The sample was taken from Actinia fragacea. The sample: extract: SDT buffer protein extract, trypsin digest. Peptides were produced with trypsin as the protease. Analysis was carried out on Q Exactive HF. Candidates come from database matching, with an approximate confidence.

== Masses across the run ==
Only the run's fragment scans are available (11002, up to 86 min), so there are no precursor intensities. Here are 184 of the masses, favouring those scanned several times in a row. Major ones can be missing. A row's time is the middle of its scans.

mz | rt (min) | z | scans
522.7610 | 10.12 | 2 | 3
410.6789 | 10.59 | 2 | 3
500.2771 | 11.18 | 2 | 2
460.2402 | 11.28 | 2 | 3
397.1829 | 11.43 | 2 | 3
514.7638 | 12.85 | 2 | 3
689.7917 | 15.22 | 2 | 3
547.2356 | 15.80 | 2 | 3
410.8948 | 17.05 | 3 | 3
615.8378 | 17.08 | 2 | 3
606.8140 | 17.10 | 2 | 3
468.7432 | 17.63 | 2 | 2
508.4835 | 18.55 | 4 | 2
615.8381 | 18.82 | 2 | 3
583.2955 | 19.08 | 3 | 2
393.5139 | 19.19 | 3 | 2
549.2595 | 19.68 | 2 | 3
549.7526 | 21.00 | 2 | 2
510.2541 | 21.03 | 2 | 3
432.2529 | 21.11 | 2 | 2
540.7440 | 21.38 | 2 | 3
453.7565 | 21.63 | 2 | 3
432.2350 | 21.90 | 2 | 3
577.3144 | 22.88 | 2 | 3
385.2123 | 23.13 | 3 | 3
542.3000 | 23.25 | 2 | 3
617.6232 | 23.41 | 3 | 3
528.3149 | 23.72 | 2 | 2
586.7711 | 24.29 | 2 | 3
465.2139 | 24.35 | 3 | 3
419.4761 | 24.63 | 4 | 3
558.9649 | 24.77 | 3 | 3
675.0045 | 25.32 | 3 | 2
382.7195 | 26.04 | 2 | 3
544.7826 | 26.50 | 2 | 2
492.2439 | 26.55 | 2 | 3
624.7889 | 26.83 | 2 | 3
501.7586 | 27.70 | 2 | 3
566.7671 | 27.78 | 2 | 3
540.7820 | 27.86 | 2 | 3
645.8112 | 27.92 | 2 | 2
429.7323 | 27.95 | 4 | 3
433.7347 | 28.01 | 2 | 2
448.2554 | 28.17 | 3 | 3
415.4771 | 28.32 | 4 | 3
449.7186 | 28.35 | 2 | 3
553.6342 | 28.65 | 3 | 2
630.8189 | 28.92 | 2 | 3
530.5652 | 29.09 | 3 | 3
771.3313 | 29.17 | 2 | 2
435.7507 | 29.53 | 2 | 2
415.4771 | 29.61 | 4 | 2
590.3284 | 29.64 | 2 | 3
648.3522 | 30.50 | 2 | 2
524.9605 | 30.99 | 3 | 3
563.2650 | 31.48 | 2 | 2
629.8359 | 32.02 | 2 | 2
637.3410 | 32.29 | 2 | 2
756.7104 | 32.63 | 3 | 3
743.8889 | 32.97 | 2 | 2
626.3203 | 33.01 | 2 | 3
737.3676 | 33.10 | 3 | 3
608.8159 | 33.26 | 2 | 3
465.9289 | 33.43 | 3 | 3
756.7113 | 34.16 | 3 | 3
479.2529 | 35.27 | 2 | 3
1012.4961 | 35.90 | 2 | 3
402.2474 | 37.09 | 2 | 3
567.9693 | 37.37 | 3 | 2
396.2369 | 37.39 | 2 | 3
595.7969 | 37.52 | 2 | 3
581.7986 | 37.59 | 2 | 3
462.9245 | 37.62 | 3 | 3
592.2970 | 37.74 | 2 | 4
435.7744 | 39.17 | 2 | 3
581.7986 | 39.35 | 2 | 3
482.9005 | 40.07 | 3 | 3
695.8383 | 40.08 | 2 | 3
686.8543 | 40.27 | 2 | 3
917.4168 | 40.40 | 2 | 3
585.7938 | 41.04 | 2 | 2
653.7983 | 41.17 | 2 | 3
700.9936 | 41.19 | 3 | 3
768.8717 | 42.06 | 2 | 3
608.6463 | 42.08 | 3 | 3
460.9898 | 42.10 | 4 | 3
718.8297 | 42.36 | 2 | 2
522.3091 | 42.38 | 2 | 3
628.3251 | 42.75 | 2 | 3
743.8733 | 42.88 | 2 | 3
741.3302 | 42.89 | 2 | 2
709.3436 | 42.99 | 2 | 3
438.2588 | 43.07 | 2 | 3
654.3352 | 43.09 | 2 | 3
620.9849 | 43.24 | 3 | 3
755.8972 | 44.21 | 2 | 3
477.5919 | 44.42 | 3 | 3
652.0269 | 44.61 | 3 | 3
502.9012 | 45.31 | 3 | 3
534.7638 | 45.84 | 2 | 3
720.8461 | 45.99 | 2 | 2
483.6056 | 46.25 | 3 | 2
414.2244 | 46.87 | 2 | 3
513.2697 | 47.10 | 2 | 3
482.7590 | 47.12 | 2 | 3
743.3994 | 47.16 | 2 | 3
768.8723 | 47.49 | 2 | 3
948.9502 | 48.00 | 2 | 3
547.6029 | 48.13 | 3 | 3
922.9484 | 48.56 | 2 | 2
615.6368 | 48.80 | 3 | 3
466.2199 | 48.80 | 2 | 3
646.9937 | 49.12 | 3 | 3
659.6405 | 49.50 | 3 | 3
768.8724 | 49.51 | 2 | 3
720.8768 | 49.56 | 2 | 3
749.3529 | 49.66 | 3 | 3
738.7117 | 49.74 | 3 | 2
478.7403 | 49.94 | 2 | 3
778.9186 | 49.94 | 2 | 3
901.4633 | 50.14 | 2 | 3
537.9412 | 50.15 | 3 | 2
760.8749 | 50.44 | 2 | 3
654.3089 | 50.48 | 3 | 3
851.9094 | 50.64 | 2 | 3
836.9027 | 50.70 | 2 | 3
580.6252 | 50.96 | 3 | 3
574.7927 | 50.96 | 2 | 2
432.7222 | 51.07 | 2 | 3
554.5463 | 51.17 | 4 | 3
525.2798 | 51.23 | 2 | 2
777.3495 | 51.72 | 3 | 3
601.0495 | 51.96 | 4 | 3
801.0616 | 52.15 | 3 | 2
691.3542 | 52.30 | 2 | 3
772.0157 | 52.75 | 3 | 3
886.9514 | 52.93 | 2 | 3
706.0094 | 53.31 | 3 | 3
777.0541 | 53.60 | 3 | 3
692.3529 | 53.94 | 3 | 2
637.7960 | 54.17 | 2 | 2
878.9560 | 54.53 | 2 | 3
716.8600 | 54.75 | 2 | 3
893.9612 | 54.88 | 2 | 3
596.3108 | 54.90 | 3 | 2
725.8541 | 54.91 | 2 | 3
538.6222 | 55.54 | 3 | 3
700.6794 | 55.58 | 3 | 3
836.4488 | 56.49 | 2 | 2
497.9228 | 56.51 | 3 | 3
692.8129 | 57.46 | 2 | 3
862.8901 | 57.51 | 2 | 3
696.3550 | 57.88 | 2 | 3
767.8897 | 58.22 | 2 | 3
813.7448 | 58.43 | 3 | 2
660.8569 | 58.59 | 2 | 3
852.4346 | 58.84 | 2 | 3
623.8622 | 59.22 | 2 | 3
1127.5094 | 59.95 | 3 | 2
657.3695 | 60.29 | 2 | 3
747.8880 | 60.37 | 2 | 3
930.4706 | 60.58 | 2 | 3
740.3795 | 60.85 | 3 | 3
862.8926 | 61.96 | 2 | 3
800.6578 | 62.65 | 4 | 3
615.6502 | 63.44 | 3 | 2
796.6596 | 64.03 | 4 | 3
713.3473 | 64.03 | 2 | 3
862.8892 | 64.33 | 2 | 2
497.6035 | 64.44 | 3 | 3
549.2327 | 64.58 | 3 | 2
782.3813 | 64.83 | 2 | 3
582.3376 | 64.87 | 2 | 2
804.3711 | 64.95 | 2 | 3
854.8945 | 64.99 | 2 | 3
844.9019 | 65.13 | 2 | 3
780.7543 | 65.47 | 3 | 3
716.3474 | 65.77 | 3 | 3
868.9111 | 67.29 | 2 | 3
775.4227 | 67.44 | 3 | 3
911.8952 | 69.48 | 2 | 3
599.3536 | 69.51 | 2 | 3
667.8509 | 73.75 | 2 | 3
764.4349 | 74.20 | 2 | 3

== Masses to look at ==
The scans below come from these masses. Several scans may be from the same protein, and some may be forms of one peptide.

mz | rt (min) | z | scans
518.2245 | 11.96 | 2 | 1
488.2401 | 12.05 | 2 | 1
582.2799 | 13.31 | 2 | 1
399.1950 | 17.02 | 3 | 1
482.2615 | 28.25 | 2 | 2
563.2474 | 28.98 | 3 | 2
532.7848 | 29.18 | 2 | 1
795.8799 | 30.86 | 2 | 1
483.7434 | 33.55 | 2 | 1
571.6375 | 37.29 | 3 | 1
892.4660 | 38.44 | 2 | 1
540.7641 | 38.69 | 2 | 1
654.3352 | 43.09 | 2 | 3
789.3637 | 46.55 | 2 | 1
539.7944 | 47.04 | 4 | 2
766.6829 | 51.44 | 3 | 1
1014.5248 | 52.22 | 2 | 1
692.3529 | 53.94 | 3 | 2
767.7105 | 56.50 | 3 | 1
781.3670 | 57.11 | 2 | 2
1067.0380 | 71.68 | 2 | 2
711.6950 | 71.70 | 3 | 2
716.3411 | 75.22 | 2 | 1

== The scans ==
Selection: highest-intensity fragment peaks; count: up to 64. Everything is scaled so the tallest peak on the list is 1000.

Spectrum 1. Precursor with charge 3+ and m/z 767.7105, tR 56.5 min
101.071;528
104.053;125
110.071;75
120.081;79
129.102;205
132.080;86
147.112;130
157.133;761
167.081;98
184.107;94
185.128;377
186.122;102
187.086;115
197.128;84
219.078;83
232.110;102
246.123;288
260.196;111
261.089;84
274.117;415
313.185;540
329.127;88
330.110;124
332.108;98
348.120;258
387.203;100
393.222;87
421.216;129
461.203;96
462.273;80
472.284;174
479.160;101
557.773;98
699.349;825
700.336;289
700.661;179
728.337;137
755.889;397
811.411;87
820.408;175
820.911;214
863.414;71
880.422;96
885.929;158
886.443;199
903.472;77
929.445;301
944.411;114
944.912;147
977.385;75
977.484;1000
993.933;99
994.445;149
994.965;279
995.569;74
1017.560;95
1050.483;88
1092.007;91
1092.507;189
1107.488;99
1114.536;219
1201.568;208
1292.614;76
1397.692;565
Possible identities: none found

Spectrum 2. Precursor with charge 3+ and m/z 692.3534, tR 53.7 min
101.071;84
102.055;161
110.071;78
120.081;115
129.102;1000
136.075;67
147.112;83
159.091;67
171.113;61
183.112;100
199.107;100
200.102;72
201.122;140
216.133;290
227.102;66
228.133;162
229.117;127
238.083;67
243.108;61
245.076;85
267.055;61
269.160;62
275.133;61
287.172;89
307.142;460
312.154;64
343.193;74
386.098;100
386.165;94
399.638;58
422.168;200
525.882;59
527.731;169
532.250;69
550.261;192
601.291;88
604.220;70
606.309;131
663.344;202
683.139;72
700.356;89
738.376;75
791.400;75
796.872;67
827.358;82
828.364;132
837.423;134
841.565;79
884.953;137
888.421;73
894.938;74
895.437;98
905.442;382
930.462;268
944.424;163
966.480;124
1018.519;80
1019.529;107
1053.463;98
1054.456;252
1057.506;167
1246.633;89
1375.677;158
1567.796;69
Possible identities: {"SKADAQVEDLLNQLKDC[Carbamidomethyl]K": "99%"}
Protein: Major antigen-like (LOC116302485, A0A6P8ILG1, Actinia tenebrosa)
Peak labels: 129.102: y1-H2O | 307.142: y2 | 905.442: y7 | 216.133: b2 | 930.462: y16^2+ | 663.344: y5 | 422.168: y3 | 550.261: y4 | 1057.506: b10 | 944.424: b9 | 228.133: int QV | 102.055: imm. E | 1375.677: y11 | 201.122: int VE-CO | 884.953: b16^2+ | 837.423: y14^2+ | 229.117: int VE | 199.107: b2-NH3 | 895.437: y15^2+ isotope | 386.165: int ADAQ | 287.172: b3 | 700.356: b7 | 1246.633: y10 | 601.291: b6 | 245.076: int ED | 101.071: imm. Q | 147.112: y1 | 1018.519: y8 | 791.400: y6 | 894.938: y15^2+ | 888.421: y7-NH3 | 200.102: int AQ | 532.250: y4-H2O | 269.160: b3-H2O | 243.108: int NQ

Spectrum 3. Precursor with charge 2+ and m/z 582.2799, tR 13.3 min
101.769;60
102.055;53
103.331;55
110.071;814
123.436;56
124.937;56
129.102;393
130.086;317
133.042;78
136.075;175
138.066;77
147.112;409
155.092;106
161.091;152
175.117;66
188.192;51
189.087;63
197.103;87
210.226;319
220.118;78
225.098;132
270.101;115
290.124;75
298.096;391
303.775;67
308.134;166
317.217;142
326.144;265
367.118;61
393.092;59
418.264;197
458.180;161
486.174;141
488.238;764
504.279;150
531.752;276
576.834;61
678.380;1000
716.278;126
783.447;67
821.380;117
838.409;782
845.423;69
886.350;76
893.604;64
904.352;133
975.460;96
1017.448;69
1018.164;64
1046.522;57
Possible identities: {"TSHC[Carbamidomethyl]PYTGLK": "99%"}
Protein: Uncharacterized protein LOC116290938 (LOC116290938, A0A6P8HMQ5, Actinia tenebrosa)
Peak labels: 678.380: y6 | 110.071: imm. H | 838.409: y7 | 488.238: y8^2+ | 147.112: y1 | 129.102: y1-H2O | 298.096: int HC[Carbamidomethyl] | 130.086: y1-NH3 | 531.752: y9^2+ | 326.144: b3 | 418.264: y4 | 136.075: imm. Y | 308.134: b3-H2O | 458.180: a4 | 161.091: a2 | 317.217: y3 | 486.174: b4 | 904.352: b8 | 225.098: int SH | 821.380: y7-NH3 | 270.101: int HC[Carbamidomethyl]-CO | 975.460: y8 | 197.103: int SH-CO | 133.042: imm. C(cam) | 886.350: b8-H2O | 1017.448: b9 | 189.087: b2

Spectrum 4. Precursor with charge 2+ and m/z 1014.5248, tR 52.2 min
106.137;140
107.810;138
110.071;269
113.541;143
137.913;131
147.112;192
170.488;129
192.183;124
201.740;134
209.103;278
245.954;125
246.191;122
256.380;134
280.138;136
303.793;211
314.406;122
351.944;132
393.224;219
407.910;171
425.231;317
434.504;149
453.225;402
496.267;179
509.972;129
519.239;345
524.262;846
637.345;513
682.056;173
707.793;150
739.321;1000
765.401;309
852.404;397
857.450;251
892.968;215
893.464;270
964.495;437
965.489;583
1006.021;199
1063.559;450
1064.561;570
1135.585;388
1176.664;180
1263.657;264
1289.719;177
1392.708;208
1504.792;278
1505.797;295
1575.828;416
Possible identities: {"IMAHAIQQAVLLGYNEEK": "90%"}
Protein: Uncharacterized protein LOC116290938 (LOC116290938, A0A6P8HMQ5, Actinia tenebrosa)
Peak labels: 739.321: y6 | 524.262: b5 | 965.489: y8 | 1064.561: y9 | 637.345: b6 | 1063.559: b10 | 964.495: b9 | 1575.828: y14 | 453.225: b4 | 852.404: y7 | 1135.585: y10 | 519.239: y4 | 425.231: a4 | 765.401: b7 | 1505.797: y13 isotope | 209.103: int AH | 1504.792: y13 | 893.464: b8 | 110.071: imm. H | 1263.657: y11 | 393.224: int AHAI | 1006.021: prec-NH3^2+ | 147.112: y1 | 1176.664: b11 | 496.267: a5 | 1289.719: b12 | 280.138: int AHA

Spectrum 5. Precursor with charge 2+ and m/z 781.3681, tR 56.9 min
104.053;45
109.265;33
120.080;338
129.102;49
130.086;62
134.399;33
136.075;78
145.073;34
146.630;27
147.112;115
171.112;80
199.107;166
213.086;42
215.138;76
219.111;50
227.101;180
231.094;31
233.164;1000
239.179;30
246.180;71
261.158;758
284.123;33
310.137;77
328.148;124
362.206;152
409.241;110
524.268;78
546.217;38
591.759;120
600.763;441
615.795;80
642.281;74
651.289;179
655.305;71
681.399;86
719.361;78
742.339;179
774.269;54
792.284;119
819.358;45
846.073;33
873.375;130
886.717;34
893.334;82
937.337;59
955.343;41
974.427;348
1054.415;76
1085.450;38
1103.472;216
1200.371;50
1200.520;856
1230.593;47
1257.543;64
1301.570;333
Possible identities: {"FITPETMSMDYVK": "99%"}
Protein: Uncharacterized protein LOC116290938 (LOC116290938, A0A6P8HMQ5, Actinia tenebrosa)
Peak labels: 233.164: a2 | 1200.520: y10 | 261.158: b2 | 600.763: y10^2+ | 974.427: y8 | 120.080: imm. F | 1301.570: y11 | 1103.472: y9 | 227.101: int PE | 742.339: y6 | 651.289: y11^2+ | 199.107: int TP | 362.206: b3 | 873.375: y7 | 328.148: int TPE | 591.759: y10-H2O^2+ | 147.112: y1 | 409.241: y3 | 171.112: int TP-CO | 524.268: y4 | 136.075: imm. Y | 310.137: int TPE-H2O | 215.138: int IT | 642.281: y11-H2O^2+ | 246.180: y2 | 655.305: y5 | 130.086: y1-NH3 | 129.102: y1-H2O | 104.053: imm. M | 213.086: int ET-H2O | 1085.450: y9-H2O | 546.217: int PETMS | 231.094: int ET

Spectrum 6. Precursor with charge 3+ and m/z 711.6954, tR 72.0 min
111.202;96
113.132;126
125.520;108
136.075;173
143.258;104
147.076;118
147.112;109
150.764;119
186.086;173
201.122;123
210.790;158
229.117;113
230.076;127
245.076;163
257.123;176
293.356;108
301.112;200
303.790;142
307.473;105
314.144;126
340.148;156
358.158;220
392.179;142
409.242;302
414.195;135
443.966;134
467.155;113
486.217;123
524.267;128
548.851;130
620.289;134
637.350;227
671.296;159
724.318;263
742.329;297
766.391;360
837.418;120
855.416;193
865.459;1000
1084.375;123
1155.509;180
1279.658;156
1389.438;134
Possible identities: {"EDLQGQAIANDIVELDYVK": "99%"}
Protein: a variant or close relative of Uncharacterized protein LOC116290938 (LOC116290938, A0A6P8HMQ5, Actinia tenebrosa)
Peak labels: 865.459: y7 | 766.391: y6 | 409.242: y3 | 742.329: b7 | 724.318: b7-H2O | 637.350: y5 | 358.158: b3 | 301.112: int AND | 855.416: b8 | 1155.509: b11 | 257.123: int GQA | 186.086: int QG | 136.075: imm. Y | 245.076: b2 | 671.296: b6 | 340.148: b3-H2O | 392.179: int LDY | 414.195: int DLQG | 524.267: y4 | 230.076: int ND | 314.144: int QGQ | 486.217: b4 | 201.122: int DL-CO | 229.117: int DL | 147.112: y1

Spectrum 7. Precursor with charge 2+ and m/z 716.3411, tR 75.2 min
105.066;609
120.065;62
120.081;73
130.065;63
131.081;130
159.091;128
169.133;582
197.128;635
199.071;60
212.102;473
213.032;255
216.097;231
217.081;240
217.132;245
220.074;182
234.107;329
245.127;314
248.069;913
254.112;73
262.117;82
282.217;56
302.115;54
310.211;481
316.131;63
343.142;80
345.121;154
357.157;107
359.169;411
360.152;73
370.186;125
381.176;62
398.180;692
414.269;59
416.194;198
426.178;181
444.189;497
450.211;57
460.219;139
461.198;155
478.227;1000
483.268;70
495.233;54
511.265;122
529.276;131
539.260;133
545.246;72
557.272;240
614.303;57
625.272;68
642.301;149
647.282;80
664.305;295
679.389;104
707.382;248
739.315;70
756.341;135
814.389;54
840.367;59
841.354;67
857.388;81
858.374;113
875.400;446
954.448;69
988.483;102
Possible identities: {"SC[Carbamidomethyl]PVLPNWPFNT": "99%"}
Protein: Uncharacterized protein LOC116290938 (LOC116290938, A0A6P8HMQ5, Actinia tenebrosa)
Peak labels: 478.227: y4 | 248.069: b2 | 398.180: int PNW | 197.128: int PV | 169.133: int PV-CO | 444.189: b4 | 310.211: int PVL | 212.102: int PN | 875.400: y7 | 359.169: int PFN | 234.107: y2 | 245.127: int PF | 664.305: y5 | 707.382: int PVLPNW | 217.132: int PF-CO | 557.272: b5 | 217.081: y2-NH3 | 216.097: y2-H2O | 416.194: a4 | 220.074: a2 | 426.178: b4-H2O | 461.198: y4-NH3 | 345.121: b3 | 642.301: int PNWPF | 460.219: y4-H2O | 756.341: int PNWPFN | 539.260: b5-H2O | 529.276: a5 | 159.091: imm. W | 511.265: int LPNW | 858.374: y7-NH3 | 357.157: int C[Carbamidomethyl]PV | 988.483: y8 | 262.117: int FN | 857.388: y7-H2O | 647.282: y5-NH3 | 120.081: imm. F | 545.246: int NWPF | 954.448: b8 | 381.176: y3 | 120.065: y1 | 495.233: int PNWP

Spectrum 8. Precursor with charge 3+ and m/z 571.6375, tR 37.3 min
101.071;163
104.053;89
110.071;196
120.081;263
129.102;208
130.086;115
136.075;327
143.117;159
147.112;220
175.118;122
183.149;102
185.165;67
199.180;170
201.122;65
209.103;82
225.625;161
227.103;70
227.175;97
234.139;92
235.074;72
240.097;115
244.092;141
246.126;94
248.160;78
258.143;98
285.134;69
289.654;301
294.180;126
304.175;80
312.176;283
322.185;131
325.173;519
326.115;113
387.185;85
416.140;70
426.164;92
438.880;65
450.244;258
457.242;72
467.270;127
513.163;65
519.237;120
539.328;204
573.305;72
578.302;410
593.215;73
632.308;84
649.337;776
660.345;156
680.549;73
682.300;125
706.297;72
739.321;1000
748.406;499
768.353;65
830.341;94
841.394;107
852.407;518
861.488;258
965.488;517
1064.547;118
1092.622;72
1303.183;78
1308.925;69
Relative to scan 4, the neutral mass is about 315.14 Da lighter. Recurring here: that scan's y1, y4, y6, y7, y8 and y9. Shifted by that mass: that scan's b9 to 649.337 (b6 here), b10 to 748.406 (b7 here).
Possible identities: {"HAIQQAVLLGYNEEK": "99%"}
Protein: Uncharacterized protein LOC116290938 (LOC116290938, A0A6P8HMQ5, Actinia tenebrosa)
Peak labels: 739.321: y6 | 649.337: b6 | 325.173: b6^2+ | 852.407: y7 | 965.488: y8 | 748.406: b7 | 578.302: b5 | 136.075: imm. Y | 289.654: b5^2+ | 450.244: b4 | 861.488: b8 | 147.112: y1 | 129.102: y1-H2O | 110.071: imm. H | 199.180: int LL-CO | 101.071: imm. Q | 225.625: b4^2+ | 244.092: int NE | 322.185: b3 | 682.300: y5 | 519.237: y4 | 1064.547: y9 | 130.086: y1-NH3 | 258.143: y2-H2O | 227.175: int LL | 387.185: y3-H2O | 632.308: b6-NH3 | 209.103: b2 | 304.175: b3-H2O

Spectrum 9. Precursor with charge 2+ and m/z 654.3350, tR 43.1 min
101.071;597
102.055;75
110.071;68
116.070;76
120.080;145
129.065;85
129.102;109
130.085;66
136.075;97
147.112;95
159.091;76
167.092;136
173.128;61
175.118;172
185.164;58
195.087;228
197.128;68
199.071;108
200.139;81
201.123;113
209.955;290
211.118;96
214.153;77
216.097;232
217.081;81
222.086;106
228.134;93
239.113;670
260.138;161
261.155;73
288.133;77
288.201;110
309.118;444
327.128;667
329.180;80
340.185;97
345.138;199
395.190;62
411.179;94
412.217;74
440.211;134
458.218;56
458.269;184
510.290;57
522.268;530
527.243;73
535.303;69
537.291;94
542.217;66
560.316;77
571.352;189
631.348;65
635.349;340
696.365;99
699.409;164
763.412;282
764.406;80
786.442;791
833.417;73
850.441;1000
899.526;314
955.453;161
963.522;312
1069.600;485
Possible identities: {"ESQLSQISM[Oxidation]LR": "99%"}
Protein: Major antigen-like (LOC116302485, A0A6P8ILG1, Actinia tenebrosa)
Peak labels: 850.441: y7 | 786.442: y7-CH4SO | 327.128: b3-H2O | 101.071: imm. Q | 522.268: y4 | 635.349: y5 | 899.526: y8-CH4SO | 963.522: y8 | 763.412: y6 | 345.138: b3 | 571.352: y5-CH4SO | 458.269: y4-CH4SO | 175.118: y1 | 699.409: y6-CH4SO | 440.211: b4-H2O | 288.201: y2 | 199.071: b2-H2O | 537.291: y9-H2O^2+ | 217.081: b2 | 329.180: int SQL | 102.055: a1 | 527.243: b5-H2O | 833.417: y7-NH3 | 458.218: b4

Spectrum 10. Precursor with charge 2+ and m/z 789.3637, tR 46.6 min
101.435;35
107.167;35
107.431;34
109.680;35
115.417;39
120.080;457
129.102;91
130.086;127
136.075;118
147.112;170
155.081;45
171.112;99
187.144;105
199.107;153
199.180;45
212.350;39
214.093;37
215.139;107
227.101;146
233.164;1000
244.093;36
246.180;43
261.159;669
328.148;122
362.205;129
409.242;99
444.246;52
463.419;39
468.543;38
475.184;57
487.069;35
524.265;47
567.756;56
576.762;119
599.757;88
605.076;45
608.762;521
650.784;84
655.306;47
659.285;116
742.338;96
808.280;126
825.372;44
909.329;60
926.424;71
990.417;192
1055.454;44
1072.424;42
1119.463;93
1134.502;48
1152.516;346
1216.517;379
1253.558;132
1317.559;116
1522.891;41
Against scan 5, this peptide measures about 15.99 Da heavier. Recurring here: that scan's b2, b3, y1, y2, y3, y4, y5 and y6. Moved by the same mass, divided by the ion's charge: that scan's y8 to 990.417, y9 to 1119.463, y10 to 1216.517, y10^2+ to 608.762, y11 to 1317.559.
Possible identities: {"FITPETM[Oxidation]SMDYVK": "99%"}
Protein: Uncharacterized protein LOC116290938 (LOC116290938, A0A6P8HMQ5, Actinia tenebrosa)
Peak labels: 233.164: a2 | 261.159: b2 | 608.762: y10^2+ | 120.080: imm. F | 1216.517: y10 | 1152.516: y10-CH4SO | 990.417: y8 | 147.112: y1 | 199.107: int TP | 227.101: int PE | 1253.558: y11-CH4SO | 362.205: b3 | 130.086: y1-NH3 | 328.148: int TPE | 576.762: y10-CH4SO^2+ | 136.075: imm. Y | 1317.559: y11 | 659.285: y11^2+ | 215.139: int IT | 187.144: int IT-CO | 409.242: y3 | 171.112: int TP-CO | 742.338: y6 | 1119.463: y9 | 129.102: y1-H2O | 599.757: y10-H2O^2+ | 926.424: y8-CH4SO | 475.184: int PETM[Oxidation] | 655.306: y5 | 524.265: y4 | 825.372: y7-CH4SO | 246.180: y2

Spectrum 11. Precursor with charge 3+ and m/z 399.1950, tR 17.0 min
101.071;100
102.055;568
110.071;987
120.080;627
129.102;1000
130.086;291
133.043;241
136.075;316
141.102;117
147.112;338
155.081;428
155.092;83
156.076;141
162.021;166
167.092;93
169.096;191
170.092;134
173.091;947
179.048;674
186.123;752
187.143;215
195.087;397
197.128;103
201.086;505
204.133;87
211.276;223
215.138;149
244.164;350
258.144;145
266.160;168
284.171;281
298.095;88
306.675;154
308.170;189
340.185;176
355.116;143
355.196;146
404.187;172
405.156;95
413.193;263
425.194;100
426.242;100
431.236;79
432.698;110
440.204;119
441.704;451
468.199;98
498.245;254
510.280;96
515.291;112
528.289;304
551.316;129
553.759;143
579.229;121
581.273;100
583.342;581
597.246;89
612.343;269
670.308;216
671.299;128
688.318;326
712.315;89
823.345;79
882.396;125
Possible identities: {"AELGHC[Carbamidomethyl]PFHK": "99%"}
Protein: Uncharacterized protein LOC116290938 (LOC116290938, A0A6P8HMQ5, Actinia tenebrosa)
Peak labels: 129.102: y1-H2O | 110.071: imm. H | 173.091: a2 | 120.080: imm. F | 102.055: imm. E | 201.086: b2 | 441.704: y7^2+ | 147.112: y1 | 688.318: y5 | 528.289: y4 | 130.086: y1-NH3 | 284.171: y2 | 413.193: y6^2+ | 498.245: y8^2+ | 133.043: imm. C(cam) | 308.170: int LGH | 266.160: y2-H2O | 355.116: int GHC[Carbamidomethyl] | 553.759: y9-H2O^2+ | 671.299: y5-NH3 | 882.396: y7 | 468.199: int LGHC[Carbamidomethyl] | 510.280: y4-H2O | 405.156: int C[Carbamidomethyl]PF | 431.236: y3

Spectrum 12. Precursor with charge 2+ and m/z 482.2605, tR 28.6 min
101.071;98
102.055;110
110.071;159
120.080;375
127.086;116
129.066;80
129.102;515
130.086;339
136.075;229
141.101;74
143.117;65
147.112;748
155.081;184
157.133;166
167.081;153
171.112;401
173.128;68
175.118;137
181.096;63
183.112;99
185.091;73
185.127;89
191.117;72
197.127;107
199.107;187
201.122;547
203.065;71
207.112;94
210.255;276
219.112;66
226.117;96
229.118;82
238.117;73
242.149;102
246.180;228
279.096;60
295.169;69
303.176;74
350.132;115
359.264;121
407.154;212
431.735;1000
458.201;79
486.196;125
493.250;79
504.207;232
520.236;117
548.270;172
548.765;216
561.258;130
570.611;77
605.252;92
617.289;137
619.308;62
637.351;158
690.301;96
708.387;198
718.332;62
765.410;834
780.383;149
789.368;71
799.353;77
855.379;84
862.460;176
Possible identities: {"TPGAYDIVK": "99%"}
Protein: Uncharacterized protein LOC116295440 (LOC116295440, A0A6P8HRU5, Actinia tenebrosa)
Peak labels: 431.735: y8^2+ | 765.410: y7 | 147.112: y1 | 201.122: int DI-CO | 129.102: y1-H2O | 171.112: a2 | 130.086: y1-NH3 | 504.207: int PGAYD | 136.075: imm. Y | 246.180: y2 | 407.154: int GAYD | 708.387: y6 | 199.107: b2 | 155.081: int PG | 862.460: y8 | 637.351: y5 | 617.289: int PGAYDI | 359.264: y3 | 127.086: int PG-CO | 350.132: int AYD | 101.071: int GA-CO | 226.117: int PGA | 605.252: b6 | 229.118: int DI | 129.066: int GA | 238.117: b3-H2O | 181.096: b2-H2O | 718.332: b7 | 279.096: int YD

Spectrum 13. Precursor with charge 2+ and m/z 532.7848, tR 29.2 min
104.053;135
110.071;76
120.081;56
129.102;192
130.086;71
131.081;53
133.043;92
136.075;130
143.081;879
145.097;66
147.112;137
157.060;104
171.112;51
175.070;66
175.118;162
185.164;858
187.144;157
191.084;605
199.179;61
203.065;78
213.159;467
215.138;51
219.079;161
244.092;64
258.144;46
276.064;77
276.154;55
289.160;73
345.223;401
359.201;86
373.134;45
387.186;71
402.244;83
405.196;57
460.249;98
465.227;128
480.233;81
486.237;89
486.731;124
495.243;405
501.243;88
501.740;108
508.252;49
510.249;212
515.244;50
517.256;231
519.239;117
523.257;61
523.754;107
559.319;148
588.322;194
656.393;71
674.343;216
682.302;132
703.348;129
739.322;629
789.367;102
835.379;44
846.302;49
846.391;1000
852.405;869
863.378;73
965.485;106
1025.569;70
Against scan 8, the neutral mass is about 648.34 Da lighter. Shared peaks include scan 8's y1, y4, y5, y6, y7 and y8. Shifted by that mass: scan 8's b8 to 213.159 (b2 here).
Possible identities: {"VLLGYNEEK": "99%"}
Protein: Uncharacterized protein LOC116290938 (LOC116290938, A0A6P8HMQ5, Actinia tenebrosa)
Peak labels: 852.405: y7 | 185.164: a2 | 739.322: y6 | 213.159: b2 | 129.102: y1-H2O | 147.112: y1 | 682.302: y5 | 136.075: imm. Y | 519.239: y4 | 965.485: y8 | 130.086: y1-NH3 | 387.186: y3-H2O | 405.196: y3 | 276.154: y2 | 258.144: y2-H2O | 373.134: int NEE | 835.379: y7-NH3

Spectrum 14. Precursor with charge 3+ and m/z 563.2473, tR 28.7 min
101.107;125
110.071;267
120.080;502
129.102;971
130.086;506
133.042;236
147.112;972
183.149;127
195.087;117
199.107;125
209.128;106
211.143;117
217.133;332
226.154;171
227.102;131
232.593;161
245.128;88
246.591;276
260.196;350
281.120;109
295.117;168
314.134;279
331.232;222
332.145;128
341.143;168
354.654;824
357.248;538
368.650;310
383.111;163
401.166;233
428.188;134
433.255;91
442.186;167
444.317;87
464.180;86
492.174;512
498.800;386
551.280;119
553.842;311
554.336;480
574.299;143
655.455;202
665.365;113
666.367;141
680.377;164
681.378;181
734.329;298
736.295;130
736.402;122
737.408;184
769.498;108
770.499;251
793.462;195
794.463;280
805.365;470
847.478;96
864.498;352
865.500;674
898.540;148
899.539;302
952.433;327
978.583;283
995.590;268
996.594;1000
Possible identities: {"HGHC[Carbamidomethyl]PFFAC[Carbamidomethyl]GC[Carbamidomethyl]PLK": "99%"}
Protein: Uncharacterized protein LOC116290938 (LOC116290938, A0A6P8HMQ5, Actinia tenebrosa)
Peak labels: 147.112: y1 | 129.102: y1-H2O | 357.248: y3 | 492.174: b4 | 130.086: y1-NH3 | 120.080: imm. F | 805.365: y7 | 260.196: y2 | 952.433: y8 | 368.650: b6^2+ | 734.329: y6 | 314.134: b3-H2O | 246.591: b4^2+ | 110.071: imm. H | 133.042: imm. C(cam) | 295.117: b5^2+ | 442.186: b7^2+ | 574.299: y5 | 736.295: b6 | 332.145: b3 | 101.107: imm. K | 195.087: b2 | 464.180: a4

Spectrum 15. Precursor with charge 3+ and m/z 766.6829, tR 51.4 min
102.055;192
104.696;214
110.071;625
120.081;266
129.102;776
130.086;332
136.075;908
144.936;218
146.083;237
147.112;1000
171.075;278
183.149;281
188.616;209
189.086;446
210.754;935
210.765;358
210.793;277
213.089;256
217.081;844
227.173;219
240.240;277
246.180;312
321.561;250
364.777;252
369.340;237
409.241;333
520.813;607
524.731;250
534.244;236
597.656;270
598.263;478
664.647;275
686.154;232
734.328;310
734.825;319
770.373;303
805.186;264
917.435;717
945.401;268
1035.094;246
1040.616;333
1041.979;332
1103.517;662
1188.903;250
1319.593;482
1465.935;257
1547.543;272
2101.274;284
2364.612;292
Possible identities: {"TDGDDKPIHSEWFTMEYVK": "90%"}
Protein: Uncharacterized protein LOC116290938 (LOC116290938, A0A6P8HMQ5, Actinia tenebrosa)
Peak labels: 147.112: y1 | 136.075: imm. Y | 217.081: b2 | 129.102: y1-H2O | 917.435: y7 | 1103.517: y8 | 110.071: imm. H | 1319.593: y10 | 598.263: b11^2+ | 189.086: a2 | 409.241: y3 | 130.086: y1-NH3 | 246.180: y2 | 770.373: y6 | 945.401: b16^2+ | 120.081: imm. F | 524.731: b10-H2O^2+ | 102.055: imm. E

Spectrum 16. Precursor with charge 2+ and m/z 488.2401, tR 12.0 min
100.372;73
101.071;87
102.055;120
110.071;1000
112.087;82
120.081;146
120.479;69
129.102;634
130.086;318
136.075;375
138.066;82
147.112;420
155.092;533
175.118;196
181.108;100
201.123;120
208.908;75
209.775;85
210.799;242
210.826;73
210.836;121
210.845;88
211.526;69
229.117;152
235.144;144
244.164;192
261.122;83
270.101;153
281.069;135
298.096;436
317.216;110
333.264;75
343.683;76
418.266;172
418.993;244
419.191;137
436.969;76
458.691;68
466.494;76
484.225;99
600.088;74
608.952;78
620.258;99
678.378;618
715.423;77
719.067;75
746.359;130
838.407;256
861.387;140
Relative to scan 3, the neutral mass is about 188.08 Da lighter. Recurring here: scan 3's y1, y3, y4, y6 and y7. Shifted by that mass: scan 3's b4 to 298.096 (b2 here).
Possible identities: {"HC[Carbamidomethyl]PYTGLK": "99%"}
Protein: Uncharacterized protein LOC116290938 (LOC116290938, A0A6P8HMQ5, Actinia tenebrosa)
Peak labels: 110.071: imm. H | 129.102: y1-H2O | 678.378: y6 | 298.096: b2 | 147.112: y1 | 136.075: imm. Y | 130.086: y1-NH3 | 838.407: y7 | 418.266: y4 | 270.101: a2 | 419.191: int PYTG | 201.123: y4-NH3^2+ | 317.216: y3 | 261.122: int PY

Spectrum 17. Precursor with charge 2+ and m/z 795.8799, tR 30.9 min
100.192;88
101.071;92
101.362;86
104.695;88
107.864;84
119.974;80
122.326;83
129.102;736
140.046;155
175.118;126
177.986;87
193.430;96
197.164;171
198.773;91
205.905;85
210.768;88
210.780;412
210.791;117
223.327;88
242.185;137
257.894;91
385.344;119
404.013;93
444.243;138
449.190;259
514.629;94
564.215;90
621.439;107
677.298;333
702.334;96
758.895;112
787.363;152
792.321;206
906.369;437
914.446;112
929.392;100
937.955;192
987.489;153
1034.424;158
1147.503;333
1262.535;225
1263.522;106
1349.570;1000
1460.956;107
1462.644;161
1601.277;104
Possible identities: {"KISDLQNDLDNC[Carbamidomethyl]R": "99%"}
Protein: Major antigen-like (LOC116302485, A0A6P8ILG1, Actinia tenebrosa)
Peak labels: 1349.570: y11 | 906.369: y7 | 1147.503: y9 | 677.298: y5 | 449.190: y3 | 1262.535: y10 | 792.321: y6 | 1462.644: y12 | 1034.424: y8 | 787.363: prec-NH3^2+ | 444.243: b4 | 242.185: b2 | 175.118: y1 | 914.446: b8 | 101.071: imm. Q | 564.215: y4

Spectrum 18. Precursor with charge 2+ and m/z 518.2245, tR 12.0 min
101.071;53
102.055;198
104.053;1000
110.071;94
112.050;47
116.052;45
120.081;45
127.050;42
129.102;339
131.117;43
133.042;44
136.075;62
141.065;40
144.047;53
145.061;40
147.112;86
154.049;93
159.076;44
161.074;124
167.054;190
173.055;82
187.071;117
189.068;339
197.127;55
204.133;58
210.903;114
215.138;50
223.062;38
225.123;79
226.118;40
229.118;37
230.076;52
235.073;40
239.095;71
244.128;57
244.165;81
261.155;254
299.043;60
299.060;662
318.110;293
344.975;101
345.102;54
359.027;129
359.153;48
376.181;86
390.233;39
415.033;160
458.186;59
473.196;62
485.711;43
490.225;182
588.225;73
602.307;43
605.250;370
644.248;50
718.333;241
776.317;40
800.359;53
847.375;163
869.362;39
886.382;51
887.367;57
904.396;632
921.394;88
Possible identities: {"MGEIDNDNK": "99%"}
Protein: Major antigen-like (LOC116302485, A0A6P8ILG1, Actinia tenebrosa)
Peak labels: 104.053: imm. M | 904.396: y8 | 605.250: y5 | 129.102: y1-H2O | 189.068: b2 | 318.110: b3 | 261.155: y2 | 718.333: y6 | 102.055: imm. E | 490.225: y4 | 847.375: y7 | 161.074: a2 | 187.071: int GE | 147.112: y1 | 376.181: y3 | 588.225: y5-NH3 | 473.196: y4-NH3 | 458.186: int IDND | 887.367: y8-NH3 | 244.128: y2-NH3 | 345.102: int DND | 230.076: int DN | 886.382: y8-H2O | 359.153: y3-NH3 | 159.076: int GE-CO | 229.118: int ID

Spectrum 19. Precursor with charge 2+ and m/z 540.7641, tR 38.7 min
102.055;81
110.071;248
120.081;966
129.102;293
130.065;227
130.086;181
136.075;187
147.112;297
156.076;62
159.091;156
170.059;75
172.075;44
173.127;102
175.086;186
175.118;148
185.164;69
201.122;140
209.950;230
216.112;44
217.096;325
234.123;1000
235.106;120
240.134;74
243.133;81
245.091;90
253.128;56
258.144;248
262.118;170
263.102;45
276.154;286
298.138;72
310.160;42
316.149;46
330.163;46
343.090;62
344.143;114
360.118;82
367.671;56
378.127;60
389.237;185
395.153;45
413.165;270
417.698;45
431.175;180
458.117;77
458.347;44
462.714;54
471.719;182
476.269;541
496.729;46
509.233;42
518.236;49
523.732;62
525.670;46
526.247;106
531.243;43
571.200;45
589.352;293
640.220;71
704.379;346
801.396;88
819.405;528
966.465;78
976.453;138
Possible identities: {"NFDDISIEK": "99%"}
Protein: Major antigen-like (LOC116302485, A0A6P8ILG1, Actinia tenebrosa)
Peak labels: 234.123: a2 | 120.081: imm. F | 476.269: y4 | 819.405: y7 | 704.379: y6 | 147.112: y1 | 129.102: y1-H2O | 589.352: y5 | 276.154: y2 | 258.144: y2-H2O | 389.237: y3 | 130.086: y1-NH3 | 431.175: int DDIS | 262.118: b2 | 201.122: int IS | 235.106: int FD-CO | 344.143: int DDI | 173.127: int IS-CO | 245.091: b2-NH3 | 801.396: y7-H2O | 360.118: b3-NH3 | 243.133: int IE | 102.055: imm. E | 966.465: y8 | 298.138: int DIS-H2O | 378.127: int FDD | 316.149: int DIS | 330.163: int SIE | 263.102: int FD

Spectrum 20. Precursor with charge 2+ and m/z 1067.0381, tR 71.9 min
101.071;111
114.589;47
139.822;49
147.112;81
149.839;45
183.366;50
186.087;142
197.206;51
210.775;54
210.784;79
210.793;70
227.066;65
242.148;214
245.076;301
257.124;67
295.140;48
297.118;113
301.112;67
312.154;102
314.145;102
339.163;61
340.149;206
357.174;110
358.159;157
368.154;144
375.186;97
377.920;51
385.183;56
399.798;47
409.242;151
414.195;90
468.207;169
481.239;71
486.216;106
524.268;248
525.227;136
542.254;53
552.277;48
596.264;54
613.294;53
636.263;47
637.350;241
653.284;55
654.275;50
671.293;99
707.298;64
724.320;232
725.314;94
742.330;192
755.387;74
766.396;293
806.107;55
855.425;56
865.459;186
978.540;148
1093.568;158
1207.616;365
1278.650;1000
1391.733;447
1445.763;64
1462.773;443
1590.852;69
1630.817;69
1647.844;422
Same neutral mass as scan 6, in a different charge state and at about the same time. The peaks in common include scan 6's b7, b8, y1, y3, y4, y5, y6 and y7.
Possible identities: {"EDLQGQAIANDIVELDYVK": "99%"}
Protein: a variant or close relative of Uncharacterized protein LOC116290938 (LOC116290938, A0A6P8HMQ5, Actinia tenebrosa)
Peak labels: 1278.650: y11 | 1391.733: y12 | 1462.773: y13 | 1647.844: y15 | 1207.616: y10 | 245.076: b2 | 766.396: y6 | 524.268: y4 | 637.350: y5 | 724.320: b7-H2O | 242.148: int LQ | 340.149: b3-H2O | 742.330: b7 | 865.459: y7 | 468.207: b4-H2O | 1093.568: y9 | 358.159: b3 | 409.242: y3 | 978.540: y8 | 186.087: int QG | 525.227: b5-H2O | 101.071: imm. Q | 357.174: int DLQ | 486.216: b4 | 314.145: int QGQ | 671.293: b6 | 725.314: b7-NH3 | 414.195: int DLQG | 147.112: y1 | 1630.817: y15-NH3 | 257.124: int GQA | 301.112: int AND | 227.066: b2-H2O | 1445.763: y13-NH3 | 855.425: b8 | 385.183: int QGQA | 653.284: b6-H2O | 654.275: b6-NH3

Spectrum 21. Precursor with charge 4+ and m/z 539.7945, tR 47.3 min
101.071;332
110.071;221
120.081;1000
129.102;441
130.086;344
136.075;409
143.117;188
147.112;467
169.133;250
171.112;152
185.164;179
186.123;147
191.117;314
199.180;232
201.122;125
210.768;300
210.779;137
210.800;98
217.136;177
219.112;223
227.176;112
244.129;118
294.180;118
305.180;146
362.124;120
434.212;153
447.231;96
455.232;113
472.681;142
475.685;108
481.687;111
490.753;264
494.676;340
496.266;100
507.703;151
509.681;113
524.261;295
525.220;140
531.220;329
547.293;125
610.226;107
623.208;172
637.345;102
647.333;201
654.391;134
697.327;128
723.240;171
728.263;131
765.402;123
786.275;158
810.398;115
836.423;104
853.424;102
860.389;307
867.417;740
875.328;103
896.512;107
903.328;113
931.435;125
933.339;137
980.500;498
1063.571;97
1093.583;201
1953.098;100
Against scan 4, the neutral mass is about 128.11 Da heavier. Recurring here: that scan's b5, b6, b7, b10 and y1. Moved by the same mass: that scan's y6 to 867.417 (y7 here), y7 to 980.500 (y8 here), y8 to 1093.583 (y9 here).
Possible identities: {"IMAHAIQQAVLLGYNEEKK": "99%"}
Protein: Uncharacterized protein LOC116290938 (LOC116290938, A0A6P8HMQ5, Actinia tenebrosa)
Peak labels: 867.417: y7 | 980.500: y8 | 147.112: y1 | 129.102: y1-H2O | 136.075: imm. Y | 130.086: y1-NH3 | 101.071: imm. Q | 524.261: b5 | 490.753: y8^2+ | 110.071: imm. H | 647.333: y5 | 1093.583: y9 | 217.136: a2 | 434.212: y7^2+ | 547.293: y9^2+ | 765.402: b7 | 810.398: y6 | 637.345: b6 | 496.266: a5 | 1063.571: b10 | 447.231: b8^2+

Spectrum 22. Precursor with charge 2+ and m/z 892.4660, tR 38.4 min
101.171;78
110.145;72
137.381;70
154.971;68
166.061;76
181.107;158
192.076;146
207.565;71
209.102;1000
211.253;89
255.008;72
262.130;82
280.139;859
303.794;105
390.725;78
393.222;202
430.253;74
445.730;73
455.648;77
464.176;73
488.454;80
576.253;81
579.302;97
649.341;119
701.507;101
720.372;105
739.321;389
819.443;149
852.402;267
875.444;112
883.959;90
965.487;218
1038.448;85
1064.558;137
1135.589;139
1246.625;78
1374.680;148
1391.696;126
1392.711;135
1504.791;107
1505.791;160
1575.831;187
Relative to scan 8, this peptide measures about 71.03 Da heavier. Recurring here: scan 8's y6, y7, y8 and y9. Shifted by that mass: scan 8's b3 to 393.222 (b4 here), b5 to 649.341 (b6 here), b6 to 720.372 (b7 here), b7 to 819.443 (b8 here).
Possible identities: {"AHAIQQAVLLGYNEEK": "90%"}
Protein: Uncharacterized protein LOC116290938 (LOC116290938, A0A6P8HMQ5, Actinia tenebrosa)
Peak labels: 209.102: b2 | 280.139: b3 | 739.321: y6 | 852.402: y7 | 965.487: y8 | 393.222: b4 | 1575.831: y14 | 1505.791: y13 isotope | 181.107: a2 | 819.443: b8 | 1374.680: y12-NH3 | 1135.589: y10 | 1064.558: y9 | 1392.711: y12 isotope | 1391.696: y12 | 649.341: b6 | 1504.791: y13 | 720.372: b7 | 883.959: prec-NH3^2+ | 262.130: b3-H2O | 1246.625: y11-NH3 | 464.176: int GYNE

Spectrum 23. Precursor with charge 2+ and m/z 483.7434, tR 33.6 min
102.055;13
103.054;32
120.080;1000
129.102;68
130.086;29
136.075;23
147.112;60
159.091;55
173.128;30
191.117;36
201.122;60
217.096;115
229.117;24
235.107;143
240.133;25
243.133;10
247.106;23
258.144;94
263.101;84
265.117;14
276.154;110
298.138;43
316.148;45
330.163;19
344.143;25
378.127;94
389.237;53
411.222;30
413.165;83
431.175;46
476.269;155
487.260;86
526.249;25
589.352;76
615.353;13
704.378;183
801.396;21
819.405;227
Compared with scan 19, the neutral mass is about 114.04 Da lighter. The peaks in common include scan 19's y1, y2, y3, y4, y5, y6 and y7.
Possible identities: {"FDDISIEK": "99%"}
Protein: Major antigen-like (LOC116302485, A0A6P8ILG1, Actinia tenebrosa)
Peak labels: 120.080: imm. F | 819.405: y7 | 704.378: y6 | 476.269: y4 | 235.107: a2 | 276.154: y2 | 258.144: y2-H2O | 378.127: b3 | 263.101: b2 | 589.352: y5 | 129.102: y1-H2O | 201.122: int IS | 147.112: y1 | 389.237: y3 | 431.175: int DDIS | 316.148: int DIS | 298.138: int DIS-H2O | 173.128: int IS-CO | 130.086: y1-NH3 | 344.143: int DDI | 229.117: int DI | 801.396: y7-H2O | 330.163: int SIE | 102.055: imm. E | 243.133: int IE

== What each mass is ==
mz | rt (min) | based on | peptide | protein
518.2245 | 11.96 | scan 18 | MGEIDNDNK | Major antigen-like (A0A6P8ILG1)
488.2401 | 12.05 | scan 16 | HC[Carbamidomethyl]PYTGLK | Uncharacterized protein LOC116290938 (A0A6P8HMQ5)
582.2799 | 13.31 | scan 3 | TSHC[Carbamidomethyl]PYTGLK | Uncharacterized protein LOC116290938 (A0A6P8HMQ5)
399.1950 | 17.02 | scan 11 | AELGHC[Carbamidomethyl]PFHK | Uncharacterized protein LOC116290938 (A0A6P8HMQ5)
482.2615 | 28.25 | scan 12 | TPGAYDIVK | Uncharacterized protein LOC116295440 (A0A6P8HRU5)
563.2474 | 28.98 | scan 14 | HGHC[Carbamidomethyl]PFFAC[Carbamidomethyl]GC[Carbamidomethyl]PLK | Uncharacterized protein LOC116290938 (A0A6P8HMQ5)
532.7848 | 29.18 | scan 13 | VLLGYNEEK | Uncharacterized protein LOC116290938 (A0A6P8HMQ5)
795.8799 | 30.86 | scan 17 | KISDLQNDLDNC[Carbamidomethyl]R | Major antigen-like (A0A6P8ILG1)
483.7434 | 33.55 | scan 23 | FDDISIEK | Major antigen-like (A0A6P8ILG1)
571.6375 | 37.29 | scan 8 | HAIQQAVLLGYNEEK | Uncharacterized protein LOC116290938 (A0A6P8HMQ5)
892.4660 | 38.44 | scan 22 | AHAIQQAVLLGYNEEK | Uncharacterized protein LOC116290938 (A0A6P8HMQ5)
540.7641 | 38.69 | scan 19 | NFDDISIEK | Major antigen-like (A0A6P8ILG1)
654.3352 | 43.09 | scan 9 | ESQLSQISM[Oxidation]LR | Major antigen-like (A0A6P8ILG1)
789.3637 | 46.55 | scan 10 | FITPETM[Oxidation]SMDYVK | Uncharacterized protein LOC116290938 (A0A6P8HMQ5)
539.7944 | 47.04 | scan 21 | IMAHAIQQAVLLGYNEEKK | Uncharacterized protein LOC116290938 (A0A6P8HMQ5)
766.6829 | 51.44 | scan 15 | TDGDDKPIHSEWFTMEYVK | Uncharacterized protein LOC116290938 (A0A6P8HMQ5)
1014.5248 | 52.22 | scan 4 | IMAHAIQQAVLLGYNEEK | Uncharacterized protein LOC116290938 (A0A6P8HMQ5)
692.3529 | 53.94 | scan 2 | SKADAQVEDLLNQLKDC[Carbamidomethyl]K | Major antigen-like (A0A6P8ILG1)
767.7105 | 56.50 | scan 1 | unassigned | -
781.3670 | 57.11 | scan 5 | FITPETMSMDYVK | Uncharacterized protein LOC116290938 (A0A6P8HMQ5)
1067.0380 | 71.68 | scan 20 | EDLQGQAIANDIVELDYVK | a variant or close relative of Uncharacterized protein LOC116290938 (A0A6P8HMQ5)
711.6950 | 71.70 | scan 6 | EDLQGQAIANDIVELDYVK | a variant or close relative of Uncharacterized protein LOC116290938 (A0A6P8HMQ5)
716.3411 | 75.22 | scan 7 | SC[Carbamidomethyl]PVLPNWPFNT | Uncharacterized protein LOC116290938 (A0A6P8HMQ5)

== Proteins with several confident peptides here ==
- Scans 2, 9, 17, 18, 19 and 23: 6 peptides of Major antigen-like (LOC116302485, A0A6P8ILG1, Actinia tenebrosa). These scans cover residues 2439-2447, 2488-2500, 2639-2647 and 2682-2710 of its 2835 residues.
- Scans 3, 4, 5, 6, 7, 8, 10, 11, 13, 14, 15, 16, 20, 21 and 22: 13 peptides of Uncharacterized protein LOC116290938 (LOC116290938, A0A6P8HMQ5, Actinia tenebrosa) or of its close relatives.